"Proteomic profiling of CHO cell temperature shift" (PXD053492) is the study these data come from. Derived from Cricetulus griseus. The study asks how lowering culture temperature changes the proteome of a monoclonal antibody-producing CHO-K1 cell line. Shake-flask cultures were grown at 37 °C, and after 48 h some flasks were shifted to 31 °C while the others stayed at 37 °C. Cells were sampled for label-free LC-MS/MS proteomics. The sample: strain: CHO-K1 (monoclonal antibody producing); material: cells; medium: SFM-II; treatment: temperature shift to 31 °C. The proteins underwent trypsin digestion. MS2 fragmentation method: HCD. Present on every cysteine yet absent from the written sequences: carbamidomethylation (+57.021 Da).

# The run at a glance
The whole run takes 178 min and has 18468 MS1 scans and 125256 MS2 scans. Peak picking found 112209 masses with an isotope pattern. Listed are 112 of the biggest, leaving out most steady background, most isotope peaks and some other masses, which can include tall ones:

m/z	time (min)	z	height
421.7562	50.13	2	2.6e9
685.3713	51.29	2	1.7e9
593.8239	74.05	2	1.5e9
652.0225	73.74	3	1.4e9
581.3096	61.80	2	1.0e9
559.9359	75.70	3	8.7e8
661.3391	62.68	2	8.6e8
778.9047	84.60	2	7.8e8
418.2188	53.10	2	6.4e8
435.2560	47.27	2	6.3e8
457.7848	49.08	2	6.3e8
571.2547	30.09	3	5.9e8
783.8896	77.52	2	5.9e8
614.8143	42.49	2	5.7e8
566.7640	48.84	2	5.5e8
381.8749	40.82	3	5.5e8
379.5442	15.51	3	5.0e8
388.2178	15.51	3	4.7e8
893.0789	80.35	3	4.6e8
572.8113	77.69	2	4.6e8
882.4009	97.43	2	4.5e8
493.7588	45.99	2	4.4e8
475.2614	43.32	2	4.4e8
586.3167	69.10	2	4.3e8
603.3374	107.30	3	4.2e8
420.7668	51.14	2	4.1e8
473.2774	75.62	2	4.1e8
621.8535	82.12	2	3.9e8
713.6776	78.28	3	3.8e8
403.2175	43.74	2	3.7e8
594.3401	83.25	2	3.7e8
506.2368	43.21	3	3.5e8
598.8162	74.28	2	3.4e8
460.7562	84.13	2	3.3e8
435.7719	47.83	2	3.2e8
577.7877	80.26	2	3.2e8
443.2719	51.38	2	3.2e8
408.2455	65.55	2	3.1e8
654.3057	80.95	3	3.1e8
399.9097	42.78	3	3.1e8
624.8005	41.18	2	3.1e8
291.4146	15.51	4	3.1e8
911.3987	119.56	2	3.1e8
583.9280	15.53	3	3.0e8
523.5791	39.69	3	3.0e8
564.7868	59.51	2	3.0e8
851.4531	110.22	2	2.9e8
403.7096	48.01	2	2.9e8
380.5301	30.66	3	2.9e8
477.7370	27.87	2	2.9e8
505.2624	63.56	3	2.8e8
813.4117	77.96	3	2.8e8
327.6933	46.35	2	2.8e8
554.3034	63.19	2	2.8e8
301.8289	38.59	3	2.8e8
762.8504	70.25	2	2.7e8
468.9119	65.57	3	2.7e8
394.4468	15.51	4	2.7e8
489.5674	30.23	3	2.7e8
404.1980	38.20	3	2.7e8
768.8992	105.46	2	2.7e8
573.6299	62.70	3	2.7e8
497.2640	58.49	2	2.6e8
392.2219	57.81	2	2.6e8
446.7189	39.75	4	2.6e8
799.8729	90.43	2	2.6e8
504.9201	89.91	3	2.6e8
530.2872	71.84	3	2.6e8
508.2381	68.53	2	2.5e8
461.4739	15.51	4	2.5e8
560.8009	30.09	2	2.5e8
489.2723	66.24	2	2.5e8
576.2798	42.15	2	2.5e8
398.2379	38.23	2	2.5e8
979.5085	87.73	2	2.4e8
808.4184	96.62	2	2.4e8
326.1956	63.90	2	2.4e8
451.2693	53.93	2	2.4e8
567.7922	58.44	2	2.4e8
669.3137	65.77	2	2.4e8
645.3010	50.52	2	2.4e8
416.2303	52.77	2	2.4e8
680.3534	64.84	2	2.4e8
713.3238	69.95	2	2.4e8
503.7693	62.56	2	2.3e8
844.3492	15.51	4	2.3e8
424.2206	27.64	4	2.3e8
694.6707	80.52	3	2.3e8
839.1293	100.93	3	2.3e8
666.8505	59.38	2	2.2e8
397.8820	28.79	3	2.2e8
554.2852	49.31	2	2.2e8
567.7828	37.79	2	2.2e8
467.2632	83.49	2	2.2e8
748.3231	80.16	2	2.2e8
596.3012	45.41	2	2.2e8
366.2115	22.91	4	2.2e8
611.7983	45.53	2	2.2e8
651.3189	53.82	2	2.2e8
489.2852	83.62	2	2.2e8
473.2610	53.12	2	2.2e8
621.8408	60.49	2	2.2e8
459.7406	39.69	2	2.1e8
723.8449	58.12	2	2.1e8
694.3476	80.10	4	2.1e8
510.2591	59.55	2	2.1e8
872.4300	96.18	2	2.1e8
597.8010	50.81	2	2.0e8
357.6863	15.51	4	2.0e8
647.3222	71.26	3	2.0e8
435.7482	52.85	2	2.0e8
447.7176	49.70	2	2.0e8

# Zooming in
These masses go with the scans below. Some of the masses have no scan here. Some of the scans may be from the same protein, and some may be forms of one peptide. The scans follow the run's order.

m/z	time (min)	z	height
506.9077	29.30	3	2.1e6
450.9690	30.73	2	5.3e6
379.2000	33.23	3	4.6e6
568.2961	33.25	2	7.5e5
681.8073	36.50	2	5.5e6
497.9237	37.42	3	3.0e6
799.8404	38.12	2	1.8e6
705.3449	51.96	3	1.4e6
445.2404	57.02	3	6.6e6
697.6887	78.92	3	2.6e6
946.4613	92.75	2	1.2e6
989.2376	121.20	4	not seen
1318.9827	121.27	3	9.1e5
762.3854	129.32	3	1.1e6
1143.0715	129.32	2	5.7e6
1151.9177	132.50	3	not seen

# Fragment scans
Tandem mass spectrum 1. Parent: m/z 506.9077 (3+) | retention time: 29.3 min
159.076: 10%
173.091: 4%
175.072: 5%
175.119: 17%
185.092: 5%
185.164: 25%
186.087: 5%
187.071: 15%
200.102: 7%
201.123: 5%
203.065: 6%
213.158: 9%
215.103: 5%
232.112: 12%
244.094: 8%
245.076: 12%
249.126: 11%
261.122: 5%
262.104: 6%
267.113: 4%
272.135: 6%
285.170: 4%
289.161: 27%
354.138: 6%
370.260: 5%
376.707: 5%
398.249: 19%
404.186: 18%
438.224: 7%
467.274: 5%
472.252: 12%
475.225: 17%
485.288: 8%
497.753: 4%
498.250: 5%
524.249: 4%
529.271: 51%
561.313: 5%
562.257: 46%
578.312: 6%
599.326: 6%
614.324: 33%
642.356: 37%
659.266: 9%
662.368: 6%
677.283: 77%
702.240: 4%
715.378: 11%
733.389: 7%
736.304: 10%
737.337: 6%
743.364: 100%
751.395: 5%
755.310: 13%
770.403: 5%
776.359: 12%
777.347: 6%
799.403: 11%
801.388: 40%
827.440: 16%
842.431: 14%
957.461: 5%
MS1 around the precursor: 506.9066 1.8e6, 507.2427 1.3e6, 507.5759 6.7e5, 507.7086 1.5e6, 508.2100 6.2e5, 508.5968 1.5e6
Annotated peaks: y1 +R = 175.119 | y2 +N = 289.161 | y3 +D = 404.186 | y4 +A = 475.225 | y5 +S = 562.257 | y6 +D = 677.283 | y7 +V = 776.359 | b2 +RQ = 285.170 | b3 +I = 398.249 | b4 +S = 485.288 | b5 +E = 614.324 | b6 +E = 743.364 | b7 +V = 842.431 | b8 +D = 957.461 | y2-17 = 272.135 | y6-18 = 659.266 | b4-18 = 467.274 | a3 = 370.260 | SA internal = 159.076 | DS-28 internal = 175.072 | AD internal = 187.071 | IS internal = 201.123 | DS internal = 203.065 | VD internal = 215.103
First choice: RQISEEVDSADNR
Chance of being right: 99%
Protein: E3 ubiquitin-protein ligase (A0A8C2N3Q8)

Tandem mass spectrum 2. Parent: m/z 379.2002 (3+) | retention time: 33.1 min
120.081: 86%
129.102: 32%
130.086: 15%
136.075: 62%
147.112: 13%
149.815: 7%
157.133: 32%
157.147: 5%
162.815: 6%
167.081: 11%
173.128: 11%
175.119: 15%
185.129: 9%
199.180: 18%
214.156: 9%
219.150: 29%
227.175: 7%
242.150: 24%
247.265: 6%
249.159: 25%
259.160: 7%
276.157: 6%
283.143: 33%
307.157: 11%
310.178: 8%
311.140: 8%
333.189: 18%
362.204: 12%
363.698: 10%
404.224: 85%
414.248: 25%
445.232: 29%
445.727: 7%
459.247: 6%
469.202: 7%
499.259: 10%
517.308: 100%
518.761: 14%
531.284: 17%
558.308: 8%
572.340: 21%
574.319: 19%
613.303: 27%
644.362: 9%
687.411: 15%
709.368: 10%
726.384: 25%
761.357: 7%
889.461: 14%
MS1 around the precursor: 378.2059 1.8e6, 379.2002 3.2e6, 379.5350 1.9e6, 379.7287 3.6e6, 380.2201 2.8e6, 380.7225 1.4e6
Annotated peaks: y1 +K = 147.112 | y3 +NT = 362.204 | y4 +H = 499.259 | y5 +N = 613.303 | y5^2 = 307.157 | y6 +I = 726.384 | y6^2 = 363.698 | y7 +Y = 889.461 | y7^2 = 445.232 | y8^2 +F = 518.761 | y1-18 = 129.102 | y1-17 = 130.086 | y6-17 = 709.368 | a2 = 219.150 | F immonium = 120.081 | Y immonium = 136.075
First choice: VFYINHNTK
Chance of being right: 99%
Protein: E3 ubiquitin-protein ligase (A0A8C2N3Q8)

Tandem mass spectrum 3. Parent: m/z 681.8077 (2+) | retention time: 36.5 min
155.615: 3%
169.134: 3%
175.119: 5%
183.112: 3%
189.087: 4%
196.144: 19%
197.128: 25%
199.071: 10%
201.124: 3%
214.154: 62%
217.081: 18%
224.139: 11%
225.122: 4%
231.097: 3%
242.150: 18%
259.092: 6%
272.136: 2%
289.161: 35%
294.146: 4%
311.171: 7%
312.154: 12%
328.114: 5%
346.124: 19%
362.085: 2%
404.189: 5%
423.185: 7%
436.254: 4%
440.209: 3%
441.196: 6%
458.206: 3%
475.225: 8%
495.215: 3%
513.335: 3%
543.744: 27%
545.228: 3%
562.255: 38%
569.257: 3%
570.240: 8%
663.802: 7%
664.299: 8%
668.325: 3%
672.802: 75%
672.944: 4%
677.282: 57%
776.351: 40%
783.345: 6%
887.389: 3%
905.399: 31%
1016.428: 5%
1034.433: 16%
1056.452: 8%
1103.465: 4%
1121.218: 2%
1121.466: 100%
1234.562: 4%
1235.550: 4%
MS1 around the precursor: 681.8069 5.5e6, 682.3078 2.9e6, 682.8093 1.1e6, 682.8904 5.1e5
Relative to scan 1, the neutral mass is about 156.10 Da lighter. Shared peaks include scan 1's y1, y2, y3, y4, y5, y6 and y7. Shifted by that mass: scan 1's b3 to 242.150 (b2 here).
Annotated peaks: y1 +R = 175.119 | y2 +N = 289.161 | y3 +D = 404.189 | y4 +A = 475.225 | y5 +S = 562.255 | y6 +D = 677.282 | y7 +V = 776.351 | y8 +E = 905.399 | y9 +E = 1034.433 | y10 +S = 1121.466 | y11 +I = 1234.562 | b2 +QI = 242.150 | y2-17 = 272.136 | y5-17 = 545.228 | y8-18 = 887.389 | y9-18 = 1016.428 | y10-18 = 1103.465 | b2-18 = 224.139 | b2-17 = 225.122 | b3-18 = 311.171 | b3-17 = 312.154 | b4-18 = 440.209 | b4-17 = 441.196 | b5-18 = 569.257 | b5-17 = 570.240 | b6-18 = 668.325 | b7-18 = 783.345 | b10-18 = 1056.452 | a2 = 214.154 | prec-18^2 = 672.802 | IS-18 internal = 183.112 | SE-28 internal = 189.087 | SE-18 internal = 199.071 | IS internal = 201.124 | SE internal = 217.081 | EE-28 internal = 231.097 | EE internal = 259.092 | SEE-18 internal = 328.114 | SEE internal = 346.124
First choice: QISEEVDSADNR
Chance of being right: 99%
Protein: E3 ubiquitin-protein ligase (A0A8C2N3Q8)

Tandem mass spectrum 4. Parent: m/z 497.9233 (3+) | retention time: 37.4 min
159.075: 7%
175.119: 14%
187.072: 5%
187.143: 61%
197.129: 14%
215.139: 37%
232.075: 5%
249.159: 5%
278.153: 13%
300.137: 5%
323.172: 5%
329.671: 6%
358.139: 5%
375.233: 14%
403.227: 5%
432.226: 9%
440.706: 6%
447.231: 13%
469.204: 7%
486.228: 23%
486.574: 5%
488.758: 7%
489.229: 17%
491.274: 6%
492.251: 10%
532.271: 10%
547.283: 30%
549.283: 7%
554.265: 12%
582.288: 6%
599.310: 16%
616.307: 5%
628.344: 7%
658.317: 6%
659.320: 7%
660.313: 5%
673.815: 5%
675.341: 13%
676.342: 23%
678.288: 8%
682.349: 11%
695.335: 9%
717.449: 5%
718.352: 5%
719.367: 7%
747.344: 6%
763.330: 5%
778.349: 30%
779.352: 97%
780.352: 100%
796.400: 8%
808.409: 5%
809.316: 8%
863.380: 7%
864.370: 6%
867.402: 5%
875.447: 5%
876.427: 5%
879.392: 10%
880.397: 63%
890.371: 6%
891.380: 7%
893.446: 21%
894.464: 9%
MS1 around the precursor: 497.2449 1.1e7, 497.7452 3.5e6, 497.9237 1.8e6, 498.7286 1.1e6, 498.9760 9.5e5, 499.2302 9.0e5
Annotated peaks: y2 +MK = 278.153 | y4 +FE = 554.265 | y5 +K = 682.349 | y6 +N = 796.400 | y7 +P = 893.446 | y7^2 = 447.231 | b4 = 486.228 | b5 +I = 599.310 | y7-18 = 875.447 | y7-17 = 876.427 | y11-17^2 = 673.815 | b4-17 = 469.204 | b5-17 = 582.288 | prec-17^3 = 492.251
First choice: KQNDIPNKFEMK
Chance of being right: 99%
Protein: E3 ubiquitin-protein ligase (A0A8C2N3Q8)

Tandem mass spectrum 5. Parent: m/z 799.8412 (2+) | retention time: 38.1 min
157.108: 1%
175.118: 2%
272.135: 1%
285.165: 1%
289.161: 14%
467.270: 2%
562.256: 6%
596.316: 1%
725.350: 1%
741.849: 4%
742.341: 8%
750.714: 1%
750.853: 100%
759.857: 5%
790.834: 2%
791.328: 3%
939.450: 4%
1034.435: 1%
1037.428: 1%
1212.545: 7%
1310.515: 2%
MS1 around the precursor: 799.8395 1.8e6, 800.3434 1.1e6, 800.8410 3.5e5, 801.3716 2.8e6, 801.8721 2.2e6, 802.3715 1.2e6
Relative to scan 1, this peptide measures about 79.97 Da heavier. Recurring here: scan 1's b2, y1, y2 and y5. Shifted by that mass: that scan's b8 to 1037.428.
Annotated peaks: y1 +R = 175.118 | y2 +N = 289.161 | y5 +SAD = 562.256 | y9 = 1034.435 | b2 +RQ = 285.165 | b8 = 1037.428 | b11 +SAD = 1310.515 | y1-18 = 157.108 | y2-17 = 272.135 | b4-98 = 467.270 | b5-98 = 596.316 | b6-98 = 725.350 | b8-98 = 939.450 | b11-98 = 1212.545 | prec-98^2 = 750.853 | prec-18^2 = 790.834 | prec-17^2 = 791.328
First choice: RQIS(ph)EEVDSADNR
Chance of being right: 98%
Protein: E3 ubiquitin-protein ligase (A0A8C2N3Q8)

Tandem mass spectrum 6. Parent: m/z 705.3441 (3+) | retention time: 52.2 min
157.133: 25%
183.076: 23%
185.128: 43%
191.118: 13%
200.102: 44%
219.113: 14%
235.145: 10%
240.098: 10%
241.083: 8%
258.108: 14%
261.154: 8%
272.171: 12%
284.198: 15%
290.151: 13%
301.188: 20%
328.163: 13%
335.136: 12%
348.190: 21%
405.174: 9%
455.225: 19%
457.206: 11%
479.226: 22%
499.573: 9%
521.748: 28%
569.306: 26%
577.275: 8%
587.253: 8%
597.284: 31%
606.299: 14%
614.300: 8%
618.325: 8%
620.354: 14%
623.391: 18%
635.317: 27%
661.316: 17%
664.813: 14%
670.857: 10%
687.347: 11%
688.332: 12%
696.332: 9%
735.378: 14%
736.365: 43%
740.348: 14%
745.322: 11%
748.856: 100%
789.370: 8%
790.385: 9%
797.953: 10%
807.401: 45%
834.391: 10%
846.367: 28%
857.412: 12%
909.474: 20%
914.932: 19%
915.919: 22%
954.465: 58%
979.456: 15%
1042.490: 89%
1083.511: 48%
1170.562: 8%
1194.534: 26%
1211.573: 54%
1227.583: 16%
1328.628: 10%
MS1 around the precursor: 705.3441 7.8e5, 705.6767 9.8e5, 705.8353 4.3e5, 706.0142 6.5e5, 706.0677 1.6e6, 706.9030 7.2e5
Annotated peaks: y7 = 745.322 | y8 +T = 846.367 | y10 +PV = 1042.490 | y10^2 = 521.748 | y11 +Q = 1170.562 | y12 +G = 1227.583 | y13 +T = 1328.628 | y13^2 = 664.813 | y15^2 +PA = 748.856 | y17^2 +GN = 834.391 | y18^2 +Y = 915.919 | b2 +LA = 185.128 | b3 +V = 284.198 | b6 +YGN = 618.325 | y15-17^2 = 740.348 | a2 = 157.133 | YGN internal = 335.136 | PATGQ internal = 455.225
First choice: LAVYGNPATGQPVTSSN(deam)HSGR
Chance of being right: 70%
Other contenders: anything else (confidence 30%)
Protein: E3 ubiquitin-protein ligase (A0A8C2N3Q8), if the peptide is right

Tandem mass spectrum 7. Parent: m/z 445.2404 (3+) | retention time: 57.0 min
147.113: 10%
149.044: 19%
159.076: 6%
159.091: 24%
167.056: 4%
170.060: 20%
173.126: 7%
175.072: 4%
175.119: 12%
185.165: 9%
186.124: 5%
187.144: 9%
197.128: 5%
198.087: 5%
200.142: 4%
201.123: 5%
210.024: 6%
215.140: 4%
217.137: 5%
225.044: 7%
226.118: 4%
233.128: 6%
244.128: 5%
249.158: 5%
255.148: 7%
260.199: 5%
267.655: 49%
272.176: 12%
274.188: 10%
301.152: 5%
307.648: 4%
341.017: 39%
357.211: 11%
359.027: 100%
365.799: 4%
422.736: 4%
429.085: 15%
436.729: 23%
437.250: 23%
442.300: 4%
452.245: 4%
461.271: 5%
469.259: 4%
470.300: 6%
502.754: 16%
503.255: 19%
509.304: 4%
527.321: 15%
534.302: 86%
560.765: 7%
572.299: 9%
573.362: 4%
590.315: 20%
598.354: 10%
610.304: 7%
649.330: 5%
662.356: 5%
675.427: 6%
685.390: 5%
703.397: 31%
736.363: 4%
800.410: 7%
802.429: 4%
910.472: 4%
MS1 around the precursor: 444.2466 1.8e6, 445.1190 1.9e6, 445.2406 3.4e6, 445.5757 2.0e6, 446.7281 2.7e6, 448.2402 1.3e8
Annotated peaks: y1 +R = 175.119 | y2 +V = 274.188 | y3 +Y = 437.250 | y4 +P = 534.302 | y4^2 = 267.655 | y5 +D = 649.330 | y6 +S = 736.363 | b2 +KD = 244.128 | b3 +I = 357.211 | b4 +L = 470.300 | b5 +G = 527.321 | b6 +A = 598.354 | b7 +S = 685.390 | b8 +D = 800.410 | b2-18 = 226.118 | b5-18 = 509.304 | a4 = 442.300
First choice: KDILGASDPYVR
Chance of being right: 99%
Protein: E3 ubiquitin-protein ligase (A0A8C2N3Q8)

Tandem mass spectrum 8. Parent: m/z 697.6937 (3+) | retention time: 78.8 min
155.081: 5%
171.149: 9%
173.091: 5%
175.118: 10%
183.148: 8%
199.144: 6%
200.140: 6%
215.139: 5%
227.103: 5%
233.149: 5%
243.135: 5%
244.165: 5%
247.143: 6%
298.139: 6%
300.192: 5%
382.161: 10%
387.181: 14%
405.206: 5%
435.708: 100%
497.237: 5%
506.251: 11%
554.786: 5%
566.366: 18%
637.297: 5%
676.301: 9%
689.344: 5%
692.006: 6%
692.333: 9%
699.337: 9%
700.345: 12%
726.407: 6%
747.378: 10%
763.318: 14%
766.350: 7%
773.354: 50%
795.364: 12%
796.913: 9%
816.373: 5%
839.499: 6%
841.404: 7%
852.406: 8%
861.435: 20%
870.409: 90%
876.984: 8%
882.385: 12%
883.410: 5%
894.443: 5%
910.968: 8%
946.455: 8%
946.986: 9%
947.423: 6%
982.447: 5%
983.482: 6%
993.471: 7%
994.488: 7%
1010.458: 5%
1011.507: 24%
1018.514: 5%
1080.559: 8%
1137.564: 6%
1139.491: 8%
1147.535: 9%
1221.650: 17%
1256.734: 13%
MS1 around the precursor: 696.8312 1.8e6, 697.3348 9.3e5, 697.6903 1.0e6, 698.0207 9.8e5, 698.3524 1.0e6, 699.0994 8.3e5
Annotated peaks: y1 +R = 175.118 | y5 = 676.301 | y6 +P = 773.354 | y6^2 = 387.181 | y7 +P = 870.409 | y7^2 = 435.708 | y8 +L = 983.482 | y9 +P = 1080.559 | y10 +G = 1137.564 | y17^2 = 946.455 | b2 +AK = 200.140 | b8 = 841.404 | b10 +LG = 1011.507 | b10^2 = 506.251 | b11^2 +P = 554.786 | b12 +L = 1221.650 | b17^2 = 894.443 | y7-18 = 852.406 | b10-17 = 994.488 | prec-17^3 = 692.006 | GP internal = 155.081
First choice: AKTPVDNDLGPLPPGWEER
Chance of being right: 90%
Protein: E3 ubiquitin-protein ligase (A0A8C2N3Q8)

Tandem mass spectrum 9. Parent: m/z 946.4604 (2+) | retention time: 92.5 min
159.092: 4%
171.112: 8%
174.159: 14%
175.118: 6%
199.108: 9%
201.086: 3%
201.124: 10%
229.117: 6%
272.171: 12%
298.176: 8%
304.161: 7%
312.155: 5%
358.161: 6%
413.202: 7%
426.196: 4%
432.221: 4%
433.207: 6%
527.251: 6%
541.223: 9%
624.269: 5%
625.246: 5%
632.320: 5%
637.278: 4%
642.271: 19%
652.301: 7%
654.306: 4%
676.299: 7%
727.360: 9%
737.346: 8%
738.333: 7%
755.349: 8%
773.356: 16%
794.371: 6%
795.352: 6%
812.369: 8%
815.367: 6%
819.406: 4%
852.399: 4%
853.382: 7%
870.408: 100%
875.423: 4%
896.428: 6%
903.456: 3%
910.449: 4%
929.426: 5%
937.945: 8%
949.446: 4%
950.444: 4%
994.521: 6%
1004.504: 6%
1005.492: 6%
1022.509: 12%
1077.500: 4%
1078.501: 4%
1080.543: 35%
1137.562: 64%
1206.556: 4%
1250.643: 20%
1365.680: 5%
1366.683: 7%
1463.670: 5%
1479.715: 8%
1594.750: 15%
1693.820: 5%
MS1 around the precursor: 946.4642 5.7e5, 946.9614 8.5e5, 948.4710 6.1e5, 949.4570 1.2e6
Against scan 8, the neutral mass is about 199.15 Da lighter. Recurring here: that scan's y1, y5, y6, y7, y9 and y10. Moved by the same mass: that scan's b10 to 812.369 (b8 here), b12 to 1022.509 (b10 here).
Annotated peaks: y1 +R = 175.118 | y2 +E = 304.161 | y3 +E = 433.207 | y5 +GW = 676.299 | y6 +P = 773.356 | y7 +P = 870.408 | y9 +PL = 1080.543 | y10 +G = 1137.562 | y11 +L = 1250.643 | y12 +D = 1365.680 | y13 +N = 1479.715 | y14 +D = 1594.750 | y15 +V = 1693.820 | b2 +TP = 199.108 | b3 +V = 298.176 | b4 +D = 413.202 | b5 +N = 527.251 | b6 +D = 642.271 | b7 +L = 755.349 | b8 +G = 812.369 | b10 +PL = 1022.509 | y7-18 = 852.399 | y7-17 = 853.382 | b6-18 = 624.269 | b6-17 = 625.246 | b7-18 = 737.346 | b7-17 = 738.333 | b8-18 = 794.371 | b8-17 = 795.352 | b10-18 = 1004.504 | b10-17 = 1005.492 | a2 = 171.112 | a7 = 727.360 | a10 = 994.521 | prec-17^2 = 937.945 | DL-28 internal = 201.124 | DL internal = 229.117 | PVD internal = 312.155 | PVDN internal = 426.196 | PVDND internal = 541.223 | PVDNDL internal = 654.306 | W immonium = 159.092 | y12 M+1 = 1366.683
First choice: TPVDNDLGPLPPGWEER
Chance of being right: 99%
Protein: E3 ubiquitin-protein ligase (A0A8C2N3Q8)

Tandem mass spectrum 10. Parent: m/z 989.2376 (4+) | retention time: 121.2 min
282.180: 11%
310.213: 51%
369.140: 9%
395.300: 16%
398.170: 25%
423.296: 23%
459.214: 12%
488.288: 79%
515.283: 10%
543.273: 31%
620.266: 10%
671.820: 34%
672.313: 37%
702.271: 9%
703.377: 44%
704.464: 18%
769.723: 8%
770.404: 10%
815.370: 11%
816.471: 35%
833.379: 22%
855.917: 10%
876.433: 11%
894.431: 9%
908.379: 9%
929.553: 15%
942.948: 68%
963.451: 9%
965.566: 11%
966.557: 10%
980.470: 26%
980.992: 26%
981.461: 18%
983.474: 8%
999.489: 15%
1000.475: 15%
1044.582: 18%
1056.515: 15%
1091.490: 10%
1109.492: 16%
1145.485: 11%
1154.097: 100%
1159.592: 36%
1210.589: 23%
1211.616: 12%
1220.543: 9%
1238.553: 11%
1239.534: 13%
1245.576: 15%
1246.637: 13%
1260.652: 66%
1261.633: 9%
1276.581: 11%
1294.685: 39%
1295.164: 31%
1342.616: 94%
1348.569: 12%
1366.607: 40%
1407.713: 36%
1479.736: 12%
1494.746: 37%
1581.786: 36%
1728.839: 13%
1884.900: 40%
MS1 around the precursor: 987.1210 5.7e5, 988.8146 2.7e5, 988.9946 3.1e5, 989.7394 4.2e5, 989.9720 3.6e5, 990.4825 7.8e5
Annotated peaks: y8 = 1091.490 | y10 +PG = 1245.576 | y11 +P = 1342.616 | y11^2 = 671.820 | y16^2 = 894.431 | y17 +P = 1884.900 | y17^2 = 942.948 | y18^2 +L = 999.489 | y21^2 +PVL = 1154.097 | y21^3 = 769.723 | y24^2 +PAL = 1294.685 | b5 = 459.214 | b8 +TCI = 833.379 | b9 +F = 980.470 | b10 +E = 1109.492 | b11 +E = 1238.553 | b12 +Q = 1366.607 | y13-18 = 1494.746 | b8-18 = 815.370 | b11-18 = 1220.543 | b12-18 = 1348.569 | PAL internal = 282.180 | LPV internal = 310.213 | LPVL internal = 423.296
First choice: SGSVQTCIFEEQPALPVLLPTSSGLPPGWEEKQDEK
Chance of being right: 90%
Protein: E3 ubiquitin-protein ligase (A0A8C2N3Q8)
Apparently also in the isolation window: SYFSSFTDDIISQPMLK (2+), giving b3 = 398.170 | y4 = 488.288 | y6 = 703.377 | y8 = 929.553 | y9 = 1044.582 | y11 = 1260.652 | b11 = 1276.581 | y12 = 1407.713 | y14 = 1581.786

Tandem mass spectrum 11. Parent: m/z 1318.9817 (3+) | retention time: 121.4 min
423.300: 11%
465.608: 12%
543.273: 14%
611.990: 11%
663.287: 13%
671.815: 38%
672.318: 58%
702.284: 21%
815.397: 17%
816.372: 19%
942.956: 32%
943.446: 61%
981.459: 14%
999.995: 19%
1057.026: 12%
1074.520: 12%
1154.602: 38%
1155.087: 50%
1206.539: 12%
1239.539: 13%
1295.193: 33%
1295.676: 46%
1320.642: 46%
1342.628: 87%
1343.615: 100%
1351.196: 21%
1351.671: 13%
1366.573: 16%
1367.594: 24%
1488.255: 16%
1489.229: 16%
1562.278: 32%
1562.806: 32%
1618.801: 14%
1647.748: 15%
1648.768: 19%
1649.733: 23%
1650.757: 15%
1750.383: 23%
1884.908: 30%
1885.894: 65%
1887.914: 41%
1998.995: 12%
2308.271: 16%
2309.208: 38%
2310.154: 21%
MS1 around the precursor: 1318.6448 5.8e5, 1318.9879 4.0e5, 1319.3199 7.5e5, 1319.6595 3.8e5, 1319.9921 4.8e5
Annotated peaks: y11 = 1343.615 | y11^2 = 672.318 | y17 = 1885.894 | y17^2 = 943.446 | y18 +L = 1998.995 | y18^2 = 999.995 | y21^2 +PVL = 1154.602 | y24^2 +PAL = 1295.193 | y27^2 +EEQ = 1488.255 | b12 = 1366.573 | b15 +PAL = 1647.748 | b7-18 = 702.284 | b8-17 = 816.372 | LPVL internal = 423.300
First choice: SGSVQTCIFEEQPALPVLLPTSSGLPPGWEEKQ(deam)DEK
Chance of being right: 45%
Other contenders: anything else (confidence 55%)
Protein: E3 ubiquitin-protein ligase (A0A8C2N3Q8), if the peptide is right

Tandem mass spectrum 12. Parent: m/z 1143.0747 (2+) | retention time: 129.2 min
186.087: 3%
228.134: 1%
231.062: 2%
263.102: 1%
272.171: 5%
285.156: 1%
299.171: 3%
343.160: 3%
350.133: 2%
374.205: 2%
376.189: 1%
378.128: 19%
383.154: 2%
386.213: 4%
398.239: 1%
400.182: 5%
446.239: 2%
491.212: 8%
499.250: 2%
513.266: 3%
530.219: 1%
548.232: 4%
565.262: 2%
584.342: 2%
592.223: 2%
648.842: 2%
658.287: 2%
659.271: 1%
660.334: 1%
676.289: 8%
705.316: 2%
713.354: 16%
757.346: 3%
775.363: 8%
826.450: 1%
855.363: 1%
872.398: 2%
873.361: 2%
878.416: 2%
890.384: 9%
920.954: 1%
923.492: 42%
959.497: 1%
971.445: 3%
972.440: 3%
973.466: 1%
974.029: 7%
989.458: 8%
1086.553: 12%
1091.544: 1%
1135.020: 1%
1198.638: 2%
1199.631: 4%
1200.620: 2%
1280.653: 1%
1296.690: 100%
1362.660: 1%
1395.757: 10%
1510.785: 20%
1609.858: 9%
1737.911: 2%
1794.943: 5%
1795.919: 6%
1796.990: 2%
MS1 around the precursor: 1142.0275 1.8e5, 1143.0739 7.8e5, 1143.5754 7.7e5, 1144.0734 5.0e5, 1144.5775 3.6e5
Annotated peaks: y2 +PR = 272.171 | y3 +N = 386.213 | y6 +PTE = 713.354 | y7 +L = 826.450 | y8 +P = 923.492 | y9 +Y = 1086.553 | y10 +L = 1199.631 | y11 +P = 1296.690 | y11^2 = 648.842 | y12 +V = 1395.757 | y13 +D = 1510.785 | y14 +V = 1609.858 | y15 +Q = 1737.911 | y16 +G = 1794.943 | b2 +DD = 231.062 | b3 +F = 378.128 | b4 +L = 491.212 | b5 +G = 548.232 | b6 +Q = 676.289 | b7 +V = 775.363 | b8 +D = 890.384 | b9 +V = 989.458 | b12 +PLY = 1362.660 | b5-18 = 530.219 | b6-18 = 658.287 | b6-17 = 659.271 | b7-18 = 757.346 | b8-17 = 873.361 | b9-18 = 971.445 | b9-17 = 972.440 | a3 = 350.133 | GQ internal = 186.087 | QV internal = 228.134 | DF internal = 263.102 | GQV internal = 285.156 | LGQ internal = 299.171 | QVD internal = 343.160 | PLY internal = 374.205 | LGQV internal = 398.239 | GQVD internal = 400.182 | FLGQ internal = 446.239 | PLYPL internal = 584.342
First choice: DDFLGQVDVPLYPLPTENPR
Chance of being right: 99%
Protein: E3 ubiquitin-protein ligase (A0A8C2N3Q8)

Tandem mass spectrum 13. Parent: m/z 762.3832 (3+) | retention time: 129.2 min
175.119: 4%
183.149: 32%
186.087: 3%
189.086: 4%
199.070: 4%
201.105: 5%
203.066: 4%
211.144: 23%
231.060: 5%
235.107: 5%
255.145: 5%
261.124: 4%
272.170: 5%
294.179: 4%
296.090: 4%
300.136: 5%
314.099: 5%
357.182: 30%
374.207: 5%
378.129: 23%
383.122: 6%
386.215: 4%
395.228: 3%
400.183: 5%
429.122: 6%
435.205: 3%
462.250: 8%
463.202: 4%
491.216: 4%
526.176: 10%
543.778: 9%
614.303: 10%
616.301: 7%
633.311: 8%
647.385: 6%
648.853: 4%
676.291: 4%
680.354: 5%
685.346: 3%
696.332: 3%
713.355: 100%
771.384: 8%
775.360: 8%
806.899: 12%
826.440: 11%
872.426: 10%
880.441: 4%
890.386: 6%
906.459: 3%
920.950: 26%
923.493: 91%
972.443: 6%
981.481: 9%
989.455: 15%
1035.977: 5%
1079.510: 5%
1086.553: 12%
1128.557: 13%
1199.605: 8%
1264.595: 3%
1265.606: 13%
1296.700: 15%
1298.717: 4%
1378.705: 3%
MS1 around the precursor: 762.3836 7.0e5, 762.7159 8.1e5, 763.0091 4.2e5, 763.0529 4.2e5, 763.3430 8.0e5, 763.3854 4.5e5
The same neutral mass as scan 12, in a different charge state and at about the same time. Shared peaks include that scan's y2, y3, y6, y7, y8, y9, y11 and y11^2.
Annotated peaks: y1 +R = 175.119 | y2 +P = 272.170 | y3 +N = 386.215 | y5 +TE = 616.301 | y6 +P = 713.355 | y6^2 = 357.182 | y7 +L = 826.440 | y8 +P = 923.493 | y8^2 = 462.250 | y9 +Y = 1086.553 | y9^2 = 543.778 | y11 +PL = 1296.700 | y11^2 = 648.853 | b2 +DD = 231.060 | b3 +F = 378.129 | b4 +L = 491.216 | b6 +GQ = 676.291 | b7 +V = 775.360 | b8 +D = 890.386 | b9 +V = 989.455 | b11 +PL = 1199.605 | y2-17 = 255.145 | y6-17 = 696.332 | y8-17 = 906.459 | b9-17 = 972.443 | a2 = 203.066 | PL-28 internal = 183.149 | GQ internal = 186.087 | PL internal = 211.144 | YP internal = 261.124 | PLY internal = 374.207 | GQVD internal = 400.183
First choice: DDFLGQVDVPLYPLPTENPR
Chance of being right: 99%
Protein: E3 ubiquitin-protein ligase (A0A8C2N3Q8)
Apparently also in the isolation window: ESDDPMAYIHFTAEGEVTFK (3+), giving y2 = 294.179 | y3 = 395.228 | y8 = 880.441 | y9 = 981.481 | y10 = 1128.557 | y11 = 1265.606 | y12 = 1378.705

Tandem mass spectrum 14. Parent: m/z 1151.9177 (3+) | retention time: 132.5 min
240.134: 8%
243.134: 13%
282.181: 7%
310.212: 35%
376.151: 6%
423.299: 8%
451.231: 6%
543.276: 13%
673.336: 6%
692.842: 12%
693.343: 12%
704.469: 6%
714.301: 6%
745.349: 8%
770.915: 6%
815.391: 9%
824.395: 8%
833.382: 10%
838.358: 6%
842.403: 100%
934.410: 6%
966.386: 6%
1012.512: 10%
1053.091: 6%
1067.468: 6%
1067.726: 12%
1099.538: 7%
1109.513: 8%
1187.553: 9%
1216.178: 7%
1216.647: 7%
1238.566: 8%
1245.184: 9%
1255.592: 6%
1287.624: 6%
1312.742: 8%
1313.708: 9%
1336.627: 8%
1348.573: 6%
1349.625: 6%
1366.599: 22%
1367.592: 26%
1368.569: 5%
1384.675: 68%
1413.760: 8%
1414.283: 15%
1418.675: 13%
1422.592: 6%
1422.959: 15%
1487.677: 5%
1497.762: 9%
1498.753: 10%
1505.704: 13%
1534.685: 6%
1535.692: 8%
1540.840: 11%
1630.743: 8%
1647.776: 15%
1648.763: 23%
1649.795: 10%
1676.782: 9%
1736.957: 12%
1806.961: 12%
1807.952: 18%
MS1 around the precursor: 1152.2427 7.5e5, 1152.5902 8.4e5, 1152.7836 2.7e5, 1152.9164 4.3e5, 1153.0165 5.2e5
Compared with scan 10, the neutral mass is about 500.19 Da lighter. The peaks in common include scan 10's b8 and b12. Moved by the same mass, divided by the ion's charge: scan 10's y17^2 to 692.842 (y13^2 here).
Annotated peaks: y6 = 745.349 | y7 +P = 842.403 | y9 +GL = 1012.512 | y10 +S = 1099.538 | y12 +TS = 1287.624 | y13 +P = 1384.675 | y13^2 = 692.842 | y14 +L = 1497.762 | y17 +PVL = 1806.961 | b8 = 833.382 | b12 = 1366.599 | b14 +PA = 1534.685 | b15 +L = 1647.776 | y7-18 = 824.395 | b12-18 = 1348.573 | b15-17 = 1630.743 | PAL internal = 282.181 | LPV internal = 310.212 | LPVL internal = 423.299 | PTSSGL internal = 543.276 | y13^2 M+1 = 693.343 | b12 M+1 = 1367.592 | y14 M+1 = 1498.753 | b14 M+1 = 1535.692 | y17 M+1 = 1807.952
First choice: SGSVQTCIFEEQPALPVLLPTSSGLPPGWEEK
Chance of being right: 90%
Protein: E3 ubiquitin-protein ligase (A0A8C2N3Q8)

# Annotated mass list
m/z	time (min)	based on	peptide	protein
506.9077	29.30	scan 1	RQISEEVDSADNR	E3 ubiquitin-protein ligase (A0A8C2N3Q8)
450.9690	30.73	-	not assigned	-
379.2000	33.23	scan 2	VFYINHNTK	E3 ubiquitin-protein ligase (A0A8C2N3Q8)
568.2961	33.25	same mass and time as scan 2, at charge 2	VFYINHNTK	E3 ubiquitin-protein ligase (A0A8C2N3Q8)
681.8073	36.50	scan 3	QISEEVDSADNR	E3 ubiquitin-protein ligase (A0A8C2N3Q8)
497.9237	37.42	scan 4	KQNDIPNKFEMK	E3 ubiquitin-protein ligase (A0A8C2N3Q8)
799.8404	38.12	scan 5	RQIS(ph)EEVDSADNR	E3 ubiquitin-protein ligase (A0A8C2N3Q8)
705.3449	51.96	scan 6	LAVYGNPATGQPVTSSN(deam)HSGR (uncertain)	E3 ubiquitin-protein ligase (A0A8C2N3Q8), if the peptide is right
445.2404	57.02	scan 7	KDILGASDPYVR	E3 ubiquitin-protein ligase (A0A8C2N3Q8)
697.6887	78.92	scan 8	AKTPVDNDLGPLPPGWEER	E3 ubiquitin-protein ligase (A0A8C2N3Q8)
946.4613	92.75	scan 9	TPVDNDLGPLPPGWEER	E3 ubiquitin-protein ligase (A0A8C2N3Q8)
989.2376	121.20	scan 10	SGSVQTCIFEEQPALPVLLPTSSGLPPGWEEKQDEK	E3 ubiquitin-protein ligase (A0A8C2N3Q8)
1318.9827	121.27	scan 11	SGSVQTCIFEEQPALPVLLPTSSGLPPGWEEKQ(deam)DEK (only a guess)	E3 ubiquitin-protein ligase (A0A8C2N3Q8), if the peptide is right
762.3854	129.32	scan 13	DDFLGQVDVPLYPLPTENPR	E3 ubiquitin-protein ligase (A0A8C2N3Q8)
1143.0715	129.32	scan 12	DDFLGQVDVPLYPLPTENPR	E3 ubiquitin-protein ligase (A0A8C2N3Q8)
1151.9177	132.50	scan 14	SGSVQTCIFEEQPALPVLLPTSSGLPPGWEEK	E3 ubiquitin-protein ligase (A0A8C2N3Q8)

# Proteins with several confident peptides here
- Scans 1, 2, 3, 4, 5, 7, 8, 9, 10, 12, 13 and 14: 10 peptides of E3 ubiquitin-protein ligase (A0A8C2N3Q8). These scans cover residues 90-101, 156-175, 304-316, 381-416, 450-468, 475-483 and 521-532 of its 886 residues. Scans 6 and 11 may belong here too.